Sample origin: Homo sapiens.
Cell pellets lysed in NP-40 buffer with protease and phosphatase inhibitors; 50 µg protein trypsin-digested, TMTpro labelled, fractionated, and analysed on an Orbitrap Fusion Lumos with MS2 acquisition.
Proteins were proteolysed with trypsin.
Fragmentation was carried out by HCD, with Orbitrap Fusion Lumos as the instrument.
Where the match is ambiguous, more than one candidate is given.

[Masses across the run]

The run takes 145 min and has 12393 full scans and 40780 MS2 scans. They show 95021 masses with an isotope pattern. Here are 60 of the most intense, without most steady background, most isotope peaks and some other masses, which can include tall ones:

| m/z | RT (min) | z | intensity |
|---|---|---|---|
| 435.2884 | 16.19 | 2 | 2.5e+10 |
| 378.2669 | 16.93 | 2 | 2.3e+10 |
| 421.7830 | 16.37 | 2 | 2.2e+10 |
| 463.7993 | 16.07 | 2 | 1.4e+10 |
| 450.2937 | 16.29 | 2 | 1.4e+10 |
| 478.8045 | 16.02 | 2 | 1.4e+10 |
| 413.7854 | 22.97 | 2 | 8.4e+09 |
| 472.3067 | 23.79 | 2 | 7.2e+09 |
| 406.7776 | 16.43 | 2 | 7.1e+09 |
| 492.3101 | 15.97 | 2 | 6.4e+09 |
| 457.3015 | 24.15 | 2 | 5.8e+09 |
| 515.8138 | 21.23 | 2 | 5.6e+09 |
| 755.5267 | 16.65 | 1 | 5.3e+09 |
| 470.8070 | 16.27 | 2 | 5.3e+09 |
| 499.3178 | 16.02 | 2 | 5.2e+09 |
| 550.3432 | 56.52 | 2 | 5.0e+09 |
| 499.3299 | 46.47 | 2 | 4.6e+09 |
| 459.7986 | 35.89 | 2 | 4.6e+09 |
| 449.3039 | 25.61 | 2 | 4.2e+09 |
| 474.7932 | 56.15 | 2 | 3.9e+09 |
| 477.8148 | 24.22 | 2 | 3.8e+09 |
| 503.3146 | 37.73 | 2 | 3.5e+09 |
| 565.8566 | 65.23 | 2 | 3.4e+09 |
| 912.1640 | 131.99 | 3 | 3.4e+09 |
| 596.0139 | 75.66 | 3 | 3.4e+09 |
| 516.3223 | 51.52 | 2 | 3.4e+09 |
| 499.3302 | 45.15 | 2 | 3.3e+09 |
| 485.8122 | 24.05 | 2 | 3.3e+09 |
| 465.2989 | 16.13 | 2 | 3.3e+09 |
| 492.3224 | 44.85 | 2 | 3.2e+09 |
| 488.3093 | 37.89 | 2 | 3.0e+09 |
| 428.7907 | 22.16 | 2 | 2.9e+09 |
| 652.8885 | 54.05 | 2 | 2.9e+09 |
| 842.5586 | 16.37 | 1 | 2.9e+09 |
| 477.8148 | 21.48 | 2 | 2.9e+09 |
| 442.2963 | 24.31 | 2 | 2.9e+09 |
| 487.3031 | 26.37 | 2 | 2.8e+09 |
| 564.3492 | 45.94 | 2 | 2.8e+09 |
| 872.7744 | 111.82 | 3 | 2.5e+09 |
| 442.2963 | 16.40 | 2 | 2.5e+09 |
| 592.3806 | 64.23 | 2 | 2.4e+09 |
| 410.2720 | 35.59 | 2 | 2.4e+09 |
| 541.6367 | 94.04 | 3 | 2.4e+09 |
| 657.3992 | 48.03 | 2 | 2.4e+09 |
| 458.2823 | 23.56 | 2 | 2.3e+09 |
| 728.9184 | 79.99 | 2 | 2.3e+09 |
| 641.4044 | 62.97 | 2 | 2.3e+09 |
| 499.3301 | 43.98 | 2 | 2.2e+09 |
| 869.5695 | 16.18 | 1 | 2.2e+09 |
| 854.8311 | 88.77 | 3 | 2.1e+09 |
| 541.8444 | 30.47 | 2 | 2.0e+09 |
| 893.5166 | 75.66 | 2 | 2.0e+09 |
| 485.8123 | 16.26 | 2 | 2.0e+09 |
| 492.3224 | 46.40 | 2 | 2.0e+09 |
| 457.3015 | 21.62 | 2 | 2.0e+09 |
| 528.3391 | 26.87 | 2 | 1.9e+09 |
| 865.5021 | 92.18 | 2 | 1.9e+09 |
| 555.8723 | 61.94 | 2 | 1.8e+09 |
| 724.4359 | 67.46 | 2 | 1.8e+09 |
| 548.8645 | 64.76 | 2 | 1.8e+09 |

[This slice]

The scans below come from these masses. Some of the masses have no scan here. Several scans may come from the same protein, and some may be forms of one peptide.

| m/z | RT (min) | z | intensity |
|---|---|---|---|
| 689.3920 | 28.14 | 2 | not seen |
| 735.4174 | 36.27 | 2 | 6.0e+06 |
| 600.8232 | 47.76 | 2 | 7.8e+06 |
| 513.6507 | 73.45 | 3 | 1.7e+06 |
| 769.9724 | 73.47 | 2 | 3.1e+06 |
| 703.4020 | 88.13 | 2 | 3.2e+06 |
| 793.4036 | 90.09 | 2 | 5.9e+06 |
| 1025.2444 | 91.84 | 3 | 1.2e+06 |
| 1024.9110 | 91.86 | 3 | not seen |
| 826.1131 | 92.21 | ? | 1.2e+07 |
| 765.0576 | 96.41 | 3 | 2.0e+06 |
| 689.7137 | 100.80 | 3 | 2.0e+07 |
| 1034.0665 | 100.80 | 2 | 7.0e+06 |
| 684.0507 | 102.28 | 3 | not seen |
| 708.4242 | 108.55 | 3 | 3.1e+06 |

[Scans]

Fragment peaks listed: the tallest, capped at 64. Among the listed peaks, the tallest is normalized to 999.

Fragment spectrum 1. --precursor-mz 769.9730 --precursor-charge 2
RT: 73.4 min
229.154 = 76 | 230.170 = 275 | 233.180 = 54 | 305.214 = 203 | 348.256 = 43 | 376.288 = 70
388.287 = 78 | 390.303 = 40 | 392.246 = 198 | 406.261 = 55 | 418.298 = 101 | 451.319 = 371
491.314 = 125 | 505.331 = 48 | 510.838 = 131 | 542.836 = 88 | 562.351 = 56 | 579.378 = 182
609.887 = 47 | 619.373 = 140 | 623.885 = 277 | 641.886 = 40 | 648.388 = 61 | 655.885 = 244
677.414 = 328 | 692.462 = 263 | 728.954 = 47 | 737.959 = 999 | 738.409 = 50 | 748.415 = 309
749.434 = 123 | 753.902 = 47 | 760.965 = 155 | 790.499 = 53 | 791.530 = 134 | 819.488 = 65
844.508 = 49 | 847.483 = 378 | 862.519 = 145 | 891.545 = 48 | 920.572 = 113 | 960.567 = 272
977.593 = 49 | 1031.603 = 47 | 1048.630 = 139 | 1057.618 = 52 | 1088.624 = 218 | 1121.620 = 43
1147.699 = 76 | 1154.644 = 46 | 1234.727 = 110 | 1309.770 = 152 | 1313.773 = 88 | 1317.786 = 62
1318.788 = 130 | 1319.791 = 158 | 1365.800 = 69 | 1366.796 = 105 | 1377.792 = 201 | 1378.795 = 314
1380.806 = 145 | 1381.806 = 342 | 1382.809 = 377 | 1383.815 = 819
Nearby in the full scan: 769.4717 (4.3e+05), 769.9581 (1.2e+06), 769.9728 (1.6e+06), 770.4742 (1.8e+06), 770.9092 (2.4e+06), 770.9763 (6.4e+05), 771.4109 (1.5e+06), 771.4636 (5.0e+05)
Candidates:
#1 [+304.2071]-SVQEVLQK[+304.2071] (confidence 99%)
Protein: Origin recognition complex subunit 4 (ORC4, O43929)
Fragment ions: tag ion (305.21); b1 (392.25); y1 (451.32); b2 (491.31); y2-NH3 (562.35); y2 (579.38); b3 (619.37); y3 (692.46); b4 (748.42); precursor-H2O^2 (760.97); y4 (791.53); a5 (819.49); b5 (847.48); y5 (920.57); b6 (960.57); y6-NH3 (1031.60); y6 (1048.63); b7 (1088.62); y7 (1147.70)

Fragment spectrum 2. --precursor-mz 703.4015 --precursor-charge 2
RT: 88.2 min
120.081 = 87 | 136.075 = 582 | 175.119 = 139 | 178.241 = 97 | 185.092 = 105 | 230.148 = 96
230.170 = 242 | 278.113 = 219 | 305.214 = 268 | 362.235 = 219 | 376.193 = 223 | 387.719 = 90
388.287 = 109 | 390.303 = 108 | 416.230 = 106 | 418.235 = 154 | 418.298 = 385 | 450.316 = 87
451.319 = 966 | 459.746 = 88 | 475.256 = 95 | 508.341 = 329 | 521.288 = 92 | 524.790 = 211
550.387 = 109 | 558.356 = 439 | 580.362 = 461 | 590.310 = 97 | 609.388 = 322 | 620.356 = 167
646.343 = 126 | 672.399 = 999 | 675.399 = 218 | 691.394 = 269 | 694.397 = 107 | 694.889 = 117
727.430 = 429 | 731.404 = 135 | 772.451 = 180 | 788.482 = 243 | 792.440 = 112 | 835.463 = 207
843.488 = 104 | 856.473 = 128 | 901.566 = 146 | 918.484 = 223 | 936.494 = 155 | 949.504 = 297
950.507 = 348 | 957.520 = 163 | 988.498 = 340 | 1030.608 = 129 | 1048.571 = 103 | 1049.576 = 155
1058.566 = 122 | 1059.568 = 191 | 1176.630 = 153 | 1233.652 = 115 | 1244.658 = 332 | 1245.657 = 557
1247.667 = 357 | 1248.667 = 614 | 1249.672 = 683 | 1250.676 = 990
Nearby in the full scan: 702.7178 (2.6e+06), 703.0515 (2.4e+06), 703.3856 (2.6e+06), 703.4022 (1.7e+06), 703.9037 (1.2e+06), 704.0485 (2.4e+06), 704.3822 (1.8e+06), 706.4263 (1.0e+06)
Candidates:
#1 [+304.2071]-LQELLESNR (confidence 90%)
Protein: Bublin coiled-coil protein (BBLN, Q9BUW7)
Fragment ions: y1 (175.12); tag ion (305.21); y3 (376.19); a1 (390.30); b1 (418.30); b3 (675.40); precursor-H2O^2 (694.40); precursor-NH3^2 (694.89); y6 (731.40); b4 (788.48); b5 (901.57); y8 (988.50); b6 (1030.61)

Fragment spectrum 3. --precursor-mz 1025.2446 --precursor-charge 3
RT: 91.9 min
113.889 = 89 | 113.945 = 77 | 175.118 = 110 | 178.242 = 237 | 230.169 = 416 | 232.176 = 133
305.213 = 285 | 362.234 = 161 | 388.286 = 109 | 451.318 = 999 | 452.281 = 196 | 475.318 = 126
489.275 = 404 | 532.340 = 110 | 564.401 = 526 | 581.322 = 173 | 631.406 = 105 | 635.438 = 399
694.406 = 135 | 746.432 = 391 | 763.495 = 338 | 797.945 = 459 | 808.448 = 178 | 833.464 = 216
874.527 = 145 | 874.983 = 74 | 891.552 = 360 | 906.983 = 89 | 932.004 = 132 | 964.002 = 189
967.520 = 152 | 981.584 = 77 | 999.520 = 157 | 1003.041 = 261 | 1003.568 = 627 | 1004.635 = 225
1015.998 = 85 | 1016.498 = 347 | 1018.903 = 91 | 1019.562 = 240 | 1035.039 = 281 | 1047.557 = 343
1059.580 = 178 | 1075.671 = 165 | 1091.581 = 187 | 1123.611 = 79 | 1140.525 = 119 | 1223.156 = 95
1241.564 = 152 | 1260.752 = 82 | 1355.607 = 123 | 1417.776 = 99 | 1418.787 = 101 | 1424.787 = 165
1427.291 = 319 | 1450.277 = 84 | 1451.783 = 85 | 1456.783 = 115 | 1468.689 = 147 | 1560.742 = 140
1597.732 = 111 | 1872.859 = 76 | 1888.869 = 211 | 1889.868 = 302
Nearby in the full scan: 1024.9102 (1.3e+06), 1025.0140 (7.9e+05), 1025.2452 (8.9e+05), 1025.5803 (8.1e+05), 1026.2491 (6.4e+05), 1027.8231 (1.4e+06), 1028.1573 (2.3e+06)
Candidates:
#1 [+304.2071]-GLGVDSVDK[+304.2071]DAM[+15.9949]NAAIQQAIK[+304.2071] at M+1 (confidence 99%)
Protein: Cytoplasmic 60S subunit biogenesis factor ZNF622 (ZNF622, Q969S3)
Fragment ions: tag ion (305.21); b1 (362.23); y1 (451.32); b2 (475.32); b3 (532.34); y2 (564.40); b4 (631.41); y3 (635.44); b5 (746.43); y4 (763.50); b10^2 (797.95); b6 (833.46); y5-NH3 (874.53); y5 (891.55); b12^2 (906.98); b13^2 (964.00); b14^2 (999.52); precursor-CH4SO^3 (1003.57); y6 (1004.64); precursor-H2O^3 (1018.90); a8 (1019.56); b15^2 (1035.04); b8 (1047.56); y7 (1075.67); b16^2 (1091.58); y9 (1260.75)

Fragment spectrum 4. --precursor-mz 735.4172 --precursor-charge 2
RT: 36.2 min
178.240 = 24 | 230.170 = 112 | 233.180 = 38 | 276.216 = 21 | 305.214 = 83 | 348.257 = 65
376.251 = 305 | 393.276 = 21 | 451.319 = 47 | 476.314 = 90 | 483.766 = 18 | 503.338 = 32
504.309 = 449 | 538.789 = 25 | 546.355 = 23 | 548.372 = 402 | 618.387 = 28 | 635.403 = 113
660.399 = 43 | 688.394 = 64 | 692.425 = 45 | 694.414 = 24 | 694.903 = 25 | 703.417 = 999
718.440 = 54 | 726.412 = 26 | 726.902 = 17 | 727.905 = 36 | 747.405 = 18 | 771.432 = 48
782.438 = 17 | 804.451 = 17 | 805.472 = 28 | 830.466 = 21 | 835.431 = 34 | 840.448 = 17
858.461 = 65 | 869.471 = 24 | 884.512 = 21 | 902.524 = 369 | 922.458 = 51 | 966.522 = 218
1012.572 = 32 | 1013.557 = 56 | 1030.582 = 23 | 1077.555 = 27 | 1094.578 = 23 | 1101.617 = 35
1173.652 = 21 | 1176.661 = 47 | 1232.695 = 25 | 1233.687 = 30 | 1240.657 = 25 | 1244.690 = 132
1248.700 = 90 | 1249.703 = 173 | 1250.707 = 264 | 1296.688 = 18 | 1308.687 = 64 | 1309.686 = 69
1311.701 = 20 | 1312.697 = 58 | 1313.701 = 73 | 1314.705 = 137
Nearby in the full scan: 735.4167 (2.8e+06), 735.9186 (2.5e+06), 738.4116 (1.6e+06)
Candidates:
#1 [+304.2071]-AQPSM[+15.9949]SPK[+304.2071] (confidence 99%)
Protein: Cytoplasmic 60S subunit biogenesis factor ZNF622 (ZNF622, Q969S3)
Fragment ions: tag ion (305.21); a1 (348.26); b1 (376.25); y1 (451.32); a2 (476.31); y6^2 (483.77); b2 (504.31); y7-H2O^2 (538.79); y2 (548.37); y3 (635.40); a4 (660.40); b4 (688.39); precursor-CH4SO^2 (703.42); y4-CH4SO (718.44); precursor-H2O^2 (726.41); precursor-NH3^2 (726.90); b5-CH4SO (771.43); y4 (782.44); y5-CH4SO (805.47); b5 (835.43); b6-CH4SO (858.46); y5 (869.47); y6-CH4SO (902.52); b6 (922.46); y6 (966.52); y7-CH4SO (1030.58); y7-NH3 (1077.56); y7 (1094.58)

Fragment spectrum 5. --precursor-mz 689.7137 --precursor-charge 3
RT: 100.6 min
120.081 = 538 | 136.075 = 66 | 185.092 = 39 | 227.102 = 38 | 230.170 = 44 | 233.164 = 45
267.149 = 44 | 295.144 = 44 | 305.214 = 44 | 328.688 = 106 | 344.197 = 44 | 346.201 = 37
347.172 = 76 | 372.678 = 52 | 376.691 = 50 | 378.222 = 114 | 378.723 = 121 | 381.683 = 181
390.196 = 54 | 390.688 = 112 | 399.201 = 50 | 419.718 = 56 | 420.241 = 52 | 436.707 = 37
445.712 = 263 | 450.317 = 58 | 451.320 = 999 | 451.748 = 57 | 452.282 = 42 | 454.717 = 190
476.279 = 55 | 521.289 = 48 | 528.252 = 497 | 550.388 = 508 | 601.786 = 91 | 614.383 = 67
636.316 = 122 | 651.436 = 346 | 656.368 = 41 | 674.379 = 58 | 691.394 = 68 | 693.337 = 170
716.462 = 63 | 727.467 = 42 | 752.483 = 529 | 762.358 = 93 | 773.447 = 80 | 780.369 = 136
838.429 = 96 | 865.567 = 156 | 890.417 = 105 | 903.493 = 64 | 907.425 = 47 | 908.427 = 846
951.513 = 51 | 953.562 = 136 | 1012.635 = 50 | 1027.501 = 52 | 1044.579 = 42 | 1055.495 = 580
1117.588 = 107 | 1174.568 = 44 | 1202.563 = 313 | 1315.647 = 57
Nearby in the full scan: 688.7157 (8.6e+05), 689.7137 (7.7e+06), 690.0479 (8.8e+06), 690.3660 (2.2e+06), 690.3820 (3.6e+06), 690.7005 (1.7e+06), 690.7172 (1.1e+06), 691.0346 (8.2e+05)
Candidates:
#1 [+304.2071]-SEVAM[+15.9949]LYPELYK[+304.2071] (confidence 95%)
Protein: Probable phospholipid-transporting ATPase IIA (ATP9A, O75110)
Fragment ions: imm. Y (136.08); tag ion (305.21); y4-NH3^2 (420.24); y1 (451.32); b2 (521.29); y2 (614.38); b4 (691.39); y3 (727.47); b5 (838.43); b6 (951.51); y5 (953.56)
Another precursor seems to contribute: [+304.2071]-DTNGSQFFITTVK[+304.2071]/3 at m/z 689.39, with y2 (550.39); y3 (651.44); y4 (752.48); y5 (865.57); y6 (1012.64)

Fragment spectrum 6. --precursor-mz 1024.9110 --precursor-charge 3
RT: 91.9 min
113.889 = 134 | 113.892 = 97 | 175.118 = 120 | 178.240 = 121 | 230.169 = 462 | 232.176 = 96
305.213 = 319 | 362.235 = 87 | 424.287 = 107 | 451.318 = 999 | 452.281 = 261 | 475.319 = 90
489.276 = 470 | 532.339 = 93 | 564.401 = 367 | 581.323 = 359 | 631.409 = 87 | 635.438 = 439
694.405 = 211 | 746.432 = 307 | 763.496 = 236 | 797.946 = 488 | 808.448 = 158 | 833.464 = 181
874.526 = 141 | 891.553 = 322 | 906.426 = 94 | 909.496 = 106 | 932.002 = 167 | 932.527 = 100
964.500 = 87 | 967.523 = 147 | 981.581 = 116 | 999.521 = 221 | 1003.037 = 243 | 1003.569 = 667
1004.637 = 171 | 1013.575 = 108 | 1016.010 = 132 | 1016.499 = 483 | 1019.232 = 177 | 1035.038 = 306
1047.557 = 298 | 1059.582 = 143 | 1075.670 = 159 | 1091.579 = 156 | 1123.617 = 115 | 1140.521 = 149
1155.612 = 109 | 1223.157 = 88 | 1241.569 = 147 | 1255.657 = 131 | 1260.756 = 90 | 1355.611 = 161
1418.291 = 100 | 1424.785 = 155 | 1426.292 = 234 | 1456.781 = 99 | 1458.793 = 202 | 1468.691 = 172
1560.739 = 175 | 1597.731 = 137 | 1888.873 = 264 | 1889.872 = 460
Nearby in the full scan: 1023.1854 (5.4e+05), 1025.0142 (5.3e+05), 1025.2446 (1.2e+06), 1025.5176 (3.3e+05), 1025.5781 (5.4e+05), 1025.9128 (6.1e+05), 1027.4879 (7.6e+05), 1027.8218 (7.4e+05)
Candidates:
#1 [+304.2071]-GLGVDSVDK[+304.2071]DAM[+15.9949]NAAIQQAIK[+304.2071] (confidence 99%)
Protein: Cytoplasmic 60S subunit biogenesis factor ZNF622 (ZNF622, Q969S3)
Fragment ions: tag ion (305.21); b1 (362.24); y1 (451.32); b2 (475.32); b3 (532.34); y2 (564.40); b4 (631.41); y3 (635.44); b5 (746.43); y4 (763.50); b10^2 (797.95); b6 (833.46); y5-NH3 (874.53); y5 (891.55); b7 (932.53); y13-CH4SO^2 (981.58); b14^2 (999.52); precursor-CH4SO^3 (1003.57); y6 (1004.64); y13^2 (1013.58); precursor-NH3^3 (1019.23); b15^2 (1035.04); b8 (1047.56); y7 (1075.67); b16^2 (1091.58); b17^2 (1155.61); y9 (1260.76)

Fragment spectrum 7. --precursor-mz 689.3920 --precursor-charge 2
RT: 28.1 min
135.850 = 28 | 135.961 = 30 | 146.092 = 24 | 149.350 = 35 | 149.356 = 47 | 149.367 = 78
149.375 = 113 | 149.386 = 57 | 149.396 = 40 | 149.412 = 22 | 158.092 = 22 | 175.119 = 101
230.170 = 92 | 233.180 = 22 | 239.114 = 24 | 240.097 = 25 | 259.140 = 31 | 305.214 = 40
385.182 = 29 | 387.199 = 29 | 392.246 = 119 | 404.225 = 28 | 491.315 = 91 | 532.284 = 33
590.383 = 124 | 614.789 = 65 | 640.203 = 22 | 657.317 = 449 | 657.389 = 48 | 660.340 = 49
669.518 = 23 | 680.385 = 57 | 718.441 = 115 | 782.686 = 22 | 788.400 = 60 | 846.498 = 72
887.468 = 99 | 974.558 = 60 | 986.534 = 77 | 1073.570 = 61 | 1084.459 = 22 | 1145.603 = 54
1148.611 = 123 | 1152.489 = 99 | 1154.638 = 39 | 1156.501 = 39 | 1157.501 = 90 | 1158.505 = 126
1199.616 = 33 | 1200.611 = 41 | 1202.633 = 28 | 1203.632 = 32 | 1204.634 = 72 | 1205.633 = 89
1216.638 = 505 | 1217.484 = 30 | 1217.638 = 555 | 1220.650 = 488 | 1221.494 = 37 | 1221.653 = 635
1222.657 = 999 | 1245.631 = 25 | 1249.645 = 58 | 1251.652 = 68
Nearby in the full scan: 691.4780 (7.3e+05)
Candidates:
#1 [+304.2071]-SVVQQQQTR (confidence 99%)
Protein: E3 ubiquitin-protein ligase NRDP1 (RNF41, Q9H4P4)
Fragment ions: y1-NH3 (158.09); y1 (175.12); y2-NH3 (259.14); tag ion (305.21); y3-NH3 (387.20); b1 (392.25); y3 (404.23); b2 (491.32); y4 (532.28); b3 (590.38); y5 (660.34); precursor-H2O^2 (680.39); b4 (718.44); y6 (788.40); b5 (846.50); y7 (887.47); b6 (974.56); y8 (986.53)

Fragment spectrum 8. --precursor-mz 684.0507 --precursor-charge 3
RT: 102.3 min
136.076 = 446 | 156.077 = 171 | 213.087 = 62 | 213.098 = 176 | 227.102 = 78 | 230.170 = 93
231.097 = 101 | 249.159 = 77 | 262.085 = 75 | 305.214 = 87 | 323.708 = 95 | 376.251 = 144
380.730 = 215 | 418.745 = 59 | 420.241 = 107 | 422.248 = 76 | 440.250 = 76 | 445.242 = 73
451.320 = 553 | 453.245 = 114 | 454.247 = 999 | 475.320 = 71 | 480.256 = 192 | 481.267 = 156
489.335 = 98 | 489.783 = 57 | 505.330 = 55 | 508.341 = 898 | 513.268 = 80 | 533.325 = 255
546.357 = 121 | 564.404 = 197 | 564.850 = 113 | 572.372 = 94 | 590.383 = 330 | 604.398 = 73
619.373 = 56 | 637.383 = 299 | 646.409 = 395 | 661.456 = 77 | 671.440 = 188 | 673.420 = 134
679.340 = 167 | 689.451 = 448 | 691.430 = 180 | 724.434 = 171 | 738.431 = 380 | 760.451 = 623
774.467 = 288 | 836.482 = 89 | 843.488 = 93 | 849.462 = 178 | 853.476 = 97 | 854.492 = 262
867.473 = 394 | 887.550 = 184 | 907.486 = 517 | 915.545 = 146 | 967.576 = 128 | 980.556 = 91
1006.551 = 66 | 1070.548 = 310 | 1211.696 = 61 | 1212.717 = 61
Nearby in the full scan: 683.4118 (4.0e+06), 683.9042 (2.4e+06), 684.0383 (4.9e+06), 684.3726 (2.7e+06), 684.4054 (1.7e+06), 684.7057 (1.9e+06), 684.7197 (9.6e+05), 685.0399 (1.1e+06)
Candidates:
#1 [+304.2071]-LSVSYITEEC[+57.0215]LK[+304.2071] (confidence 99%)
Protein: Ubiquitin-protein ligase E3C (UBE3C, Q15386)
Fragment ions: imm. Y (136.08); tag ion (305.21); y1 (451.32); b2 (505.33); y2 (564.40); b3 (604.40); b4-H2O (673.42); b4 (691.43); y3 (724.43); b5-H2O (836.48); y4 (853.48); b5 (854.49); b6 (967.58)
Another precursor seems to contribute: [+304.2071]-DLLNM[+15.9949]YIETEGK[+304.2071]/3 at m/z 684.04, with y2 (508.34); b2 (533.33); y3 (637.38); b3 (646.41); y4 (738.43); b4 (760.45); y5 (867.47); b5 (907.49); y6 (980.56); b6 (1070.55)

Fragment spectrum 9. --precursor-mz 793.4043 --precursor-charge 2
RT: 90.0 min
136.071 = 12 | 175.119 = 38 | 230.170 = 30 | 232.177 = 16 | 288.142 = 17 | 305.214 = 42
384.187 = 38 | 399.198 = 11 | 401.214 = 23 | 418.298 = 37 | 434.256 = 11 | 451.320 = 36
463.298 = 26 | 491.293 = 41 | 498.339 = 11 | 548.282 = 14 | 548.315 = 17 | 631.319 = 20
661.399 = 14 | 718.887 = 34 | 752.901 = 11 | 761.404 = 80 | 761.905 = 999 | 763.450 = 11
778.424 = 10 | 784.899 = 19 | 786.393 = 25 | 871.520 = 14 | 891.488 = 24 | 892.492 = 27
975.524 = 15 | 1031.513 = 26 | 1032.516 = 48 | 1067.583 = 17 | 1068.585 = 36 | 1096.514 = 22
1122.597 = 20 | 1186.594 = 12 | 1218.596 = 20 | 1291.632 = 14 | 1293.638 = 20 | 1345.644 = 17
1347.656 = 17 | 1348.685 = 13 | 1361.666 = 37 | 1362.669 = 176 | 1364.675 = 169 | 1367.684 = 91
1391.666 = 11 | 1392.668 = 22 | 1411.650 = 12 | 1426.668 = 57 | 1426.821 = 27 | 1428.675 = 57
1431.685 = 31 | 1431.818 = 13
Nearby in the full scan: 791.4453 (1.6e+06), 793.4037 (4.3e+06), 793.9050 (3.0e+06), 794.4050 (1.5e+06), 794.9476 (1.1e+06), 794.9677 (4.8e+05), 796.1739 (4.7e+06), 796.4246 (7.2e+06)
Candidates:
#1 [+304.2071]-WGLTEM[+15.9949]FPER (confidence 90%)
Protein: Mitochondrial import receptor subunit TOM22 homolog (TOMM22, Q9NS69)
Fragment ions: y1 (175.12); tag ion (305.21); y3-NH3 (384.19); y3 (401.21); a1 (463.30); b1 (491.29); y4 (548.28); b2 (548.32); y5-CH4SO (631.32); b3 (661.40); precursor-CH4SO^2 (761.40); b5 (891.49); b5 iso1 (892.49); y9-CH4SO (1031.51)

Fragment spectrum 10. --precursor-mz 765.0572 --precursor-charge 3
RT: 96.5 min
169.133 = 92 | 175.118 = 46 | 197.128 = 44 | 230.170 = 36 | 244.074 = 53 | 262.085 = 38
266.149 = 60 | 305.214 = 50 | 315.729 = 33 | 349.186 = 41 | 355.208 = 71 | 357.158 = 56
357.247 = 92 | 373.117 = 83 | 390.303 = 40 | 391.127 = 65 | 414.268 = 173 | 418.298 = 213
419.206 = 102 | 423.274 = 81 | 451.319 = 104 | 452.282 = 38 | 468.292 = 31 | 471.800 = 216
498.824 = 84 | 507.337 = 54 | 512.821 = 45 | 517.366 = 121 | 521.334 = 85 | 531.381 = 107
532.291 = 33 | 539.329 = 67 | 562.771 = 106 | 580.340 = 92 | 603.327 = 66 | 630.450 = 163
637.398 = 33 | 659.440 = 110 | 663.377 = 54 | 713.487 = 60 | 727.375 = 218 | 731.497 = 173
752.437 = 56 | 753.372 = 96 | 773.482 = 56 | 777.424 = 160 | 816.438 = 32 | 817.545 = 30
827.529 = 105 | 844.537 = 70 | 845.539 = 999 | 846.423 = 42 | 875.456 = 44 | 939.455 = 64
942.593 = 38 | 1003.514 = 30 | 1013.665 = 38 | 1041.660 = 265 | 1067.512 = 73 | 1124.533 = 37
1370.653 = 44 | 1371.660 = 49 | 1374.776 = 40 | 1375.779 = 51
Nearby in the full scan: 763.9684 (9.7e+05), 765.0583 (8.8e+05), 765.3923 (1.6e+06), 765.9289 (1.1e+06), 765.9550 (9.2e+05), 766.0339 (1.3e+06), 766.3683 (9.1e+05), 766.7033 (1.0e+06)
Candidates:
#1 [+304.2071]-LLQNC[+57.0215]NDDSLNVALPM[+15.9949]R (confidence 90%)
Protein: Ubiquitin-protein ligase E3C (UBE3C, Q15386)
Fragment ions: y1 (175.12); tag ion (305.21); y3-CH4SO (355.21); a1 (390.30); b1 (418.30); y3 (419.21); y4-CH4SO (468.29); b2 (531.38); y4 (532.29); y5-CH4SO (539.33); y5 (603.33); b3 (659.44); y7-CH4SO (752.44); b4 (773.48); y7 (816.44)

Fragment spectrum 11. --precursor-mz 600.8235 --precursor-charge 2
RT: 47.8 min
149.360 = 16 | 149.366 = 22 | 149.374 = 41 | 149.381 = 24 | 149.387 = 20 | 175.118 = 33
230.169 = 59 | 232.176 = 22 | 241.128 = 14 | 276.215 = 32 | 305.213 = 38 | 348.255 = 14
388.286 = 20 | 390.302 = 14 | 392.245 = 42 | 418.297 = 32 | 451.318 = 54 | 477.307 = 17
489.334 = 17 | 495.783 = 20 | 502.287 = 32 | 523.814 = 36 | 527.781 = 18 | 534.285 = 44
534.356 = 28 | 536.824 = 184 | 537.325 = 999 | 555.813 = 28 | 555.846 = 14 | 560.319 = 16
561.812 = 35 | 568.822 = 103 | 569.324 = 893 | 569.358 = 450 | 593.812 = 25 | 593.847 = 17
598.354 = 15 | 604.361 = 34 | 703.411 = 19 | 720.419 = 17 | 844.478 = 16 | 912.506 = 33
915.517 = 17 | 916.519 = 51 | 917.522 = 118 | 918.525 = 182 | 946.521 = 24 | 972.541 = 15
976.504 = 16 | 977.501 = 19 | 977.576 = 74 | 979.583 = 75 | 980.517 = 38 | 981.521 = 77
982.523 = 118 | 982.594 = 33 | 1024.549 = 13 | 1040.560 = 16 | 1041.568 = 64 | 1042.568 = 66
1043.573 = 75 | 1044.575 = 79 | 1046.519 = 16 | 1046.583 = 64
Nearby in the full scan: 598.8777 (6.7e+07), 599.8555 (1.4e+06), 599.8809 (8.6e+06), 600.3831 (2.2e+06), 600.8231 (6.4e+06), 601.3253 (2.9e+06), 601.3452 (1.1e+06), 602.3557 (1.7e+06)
Candidates: unassigned

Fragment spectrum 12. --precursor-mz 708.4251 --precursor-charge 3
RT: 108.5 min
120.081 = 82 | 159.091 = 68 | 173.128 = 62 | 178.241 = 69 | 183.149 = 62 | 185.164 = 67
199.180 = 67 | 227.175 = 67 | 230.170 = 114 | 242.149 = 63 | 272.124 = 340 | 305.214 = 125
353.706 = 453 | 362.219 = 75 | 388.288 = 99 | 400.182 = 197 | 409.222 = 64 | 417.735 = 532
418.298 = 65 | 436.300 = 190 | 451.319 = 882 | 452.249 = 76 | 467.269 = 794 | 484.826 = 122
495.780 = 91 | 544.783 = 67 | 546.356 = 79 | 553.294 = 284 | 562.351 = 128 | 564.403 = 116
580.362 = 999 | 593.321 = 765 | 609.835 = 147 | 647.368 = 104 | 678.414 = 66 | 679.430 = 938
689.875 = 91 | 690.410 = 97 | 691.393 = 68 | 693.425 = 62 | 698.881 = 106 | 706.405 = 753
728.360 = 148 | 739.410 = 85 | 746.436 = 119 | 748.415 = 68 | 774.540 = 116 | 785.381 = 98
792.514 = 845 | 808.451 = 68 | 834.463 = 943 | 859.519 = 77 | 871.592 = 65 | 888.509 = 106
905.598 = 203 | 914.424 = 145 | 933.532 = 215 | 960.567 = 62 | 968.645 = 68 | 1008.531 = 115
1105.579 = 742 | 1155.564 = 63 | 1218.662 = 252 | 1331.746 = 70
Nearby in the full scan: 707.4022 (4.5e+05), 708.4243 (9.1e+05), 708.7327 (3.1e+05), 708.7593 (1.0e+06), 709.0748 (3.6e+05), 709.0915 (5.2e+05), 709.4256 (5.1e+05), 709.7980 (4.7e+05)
Candidates:
#1 [+304.2071]-SSNIQVGDLIIVEK[+304.2071] (confidence 99%)
Protein: Probable phospholipid-transporting ATPase IIA (ATP9A, O75110)
Fragment ions: int. LI-CO (199.18); int. LI (227.18); int. IQ (242.15); int. VGD (272.12); tag ion (305.21); int. QVGD (400.18); y1 (451.32); y2-H2O (562.35); y2 (580.36); b3 (593.32); a4 (678.41); y3 (679.43); b4 (706.41); y4 (792.51); b5 (834.46); y5 (905.60); b6 (933.53); b8 (1105.58); b9 (1218.66); b10 (1331.75)

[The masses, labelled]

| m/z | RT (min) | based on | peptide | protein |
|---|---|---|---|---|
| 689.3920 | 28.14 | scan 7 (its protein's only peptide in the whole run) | [+304.2071]-SVVQQQQTR | RNF41 (rests on one peptide) |
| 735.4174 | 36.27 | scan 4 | [+304.2071]-AQPSM[+15.9949]SPK[+304.2071] | ZNF622 |
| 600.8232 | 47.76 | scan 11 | not assigned | - |
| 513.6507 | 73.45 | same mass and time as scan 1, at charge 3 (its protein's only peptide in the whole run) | [+304.2071]-SVQEVLQK[+304.2071] | ORC4 (rests on one peptide) |
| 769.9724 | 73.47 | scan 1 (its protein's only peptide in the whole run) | [+304.2071]-SVQEVLQK[+304.2071] | ORC4 (rests on one peptide) |
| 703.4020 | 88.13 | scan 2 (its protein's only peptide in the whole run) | [+304.2071]-LQELLESNR | BBLN (rests on one peptide) |
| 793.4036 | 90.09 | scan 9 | [+304.2071]-WGLTEM[+15.9949]FPER | TOMM22 |
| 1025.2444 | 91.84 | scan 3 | [+304.2071]-GLGVDSVDK[+304.2071]DAM[+15.9949]NAAIQQAIK[+304.2071] at M+1 | ZNF622 |
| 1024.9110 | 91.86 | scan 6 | [+304.2071]-GLGVDSVDK[+304.2071]DAM[+15.9949]NAAIQQAIK[+304.2071] | ZNF622 |
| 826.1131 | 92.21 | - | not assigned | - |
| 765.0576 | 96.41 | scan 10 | [+304.2071]-LLQNC[+57.0215]NDDSLNVALPM[+15.9949]R | UBE3C |
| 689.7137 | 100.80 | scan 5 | [+304.2071]-SEVAM[+15.9949]LYPELYK[+304.2071] | ATP9A |
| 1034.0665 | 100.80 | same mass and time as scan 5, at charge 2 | [+304.2071]-SEVAM[+15.9949]LYPELYK[+304.2071] | ATP9A |
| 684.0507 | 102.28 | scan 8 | [+304.2071]-LSVSYITEEC[+57.0215]LK[+304.2071] | UBE3C |
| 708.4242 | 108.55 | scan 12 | [+304.2071]-SSNIQVGDLIIVEK[+304.2071] | ATP9A |

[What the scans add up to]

- Scans 3, 4 and 6: 2 peptides of Cytoplasmic 60S subunit biogenesis factor ZNF622 (ZNF622, Q969S3). These scans cover residues 117-145 of its 477 residues.
- Scans 5 and 12: 2 peptides of Probable phospholipid-transporting ATPase IIA (ATP9A, O75110). These scans cover residues 152-165 and 900-911 of its 1047 residues.
- Scans 8 and 10: 2 peptides of Ubiquitin-protein ligase E3C (UBE3C, Q15386). These scans cover residues 154-170 and 386-397 of its 1083 residues.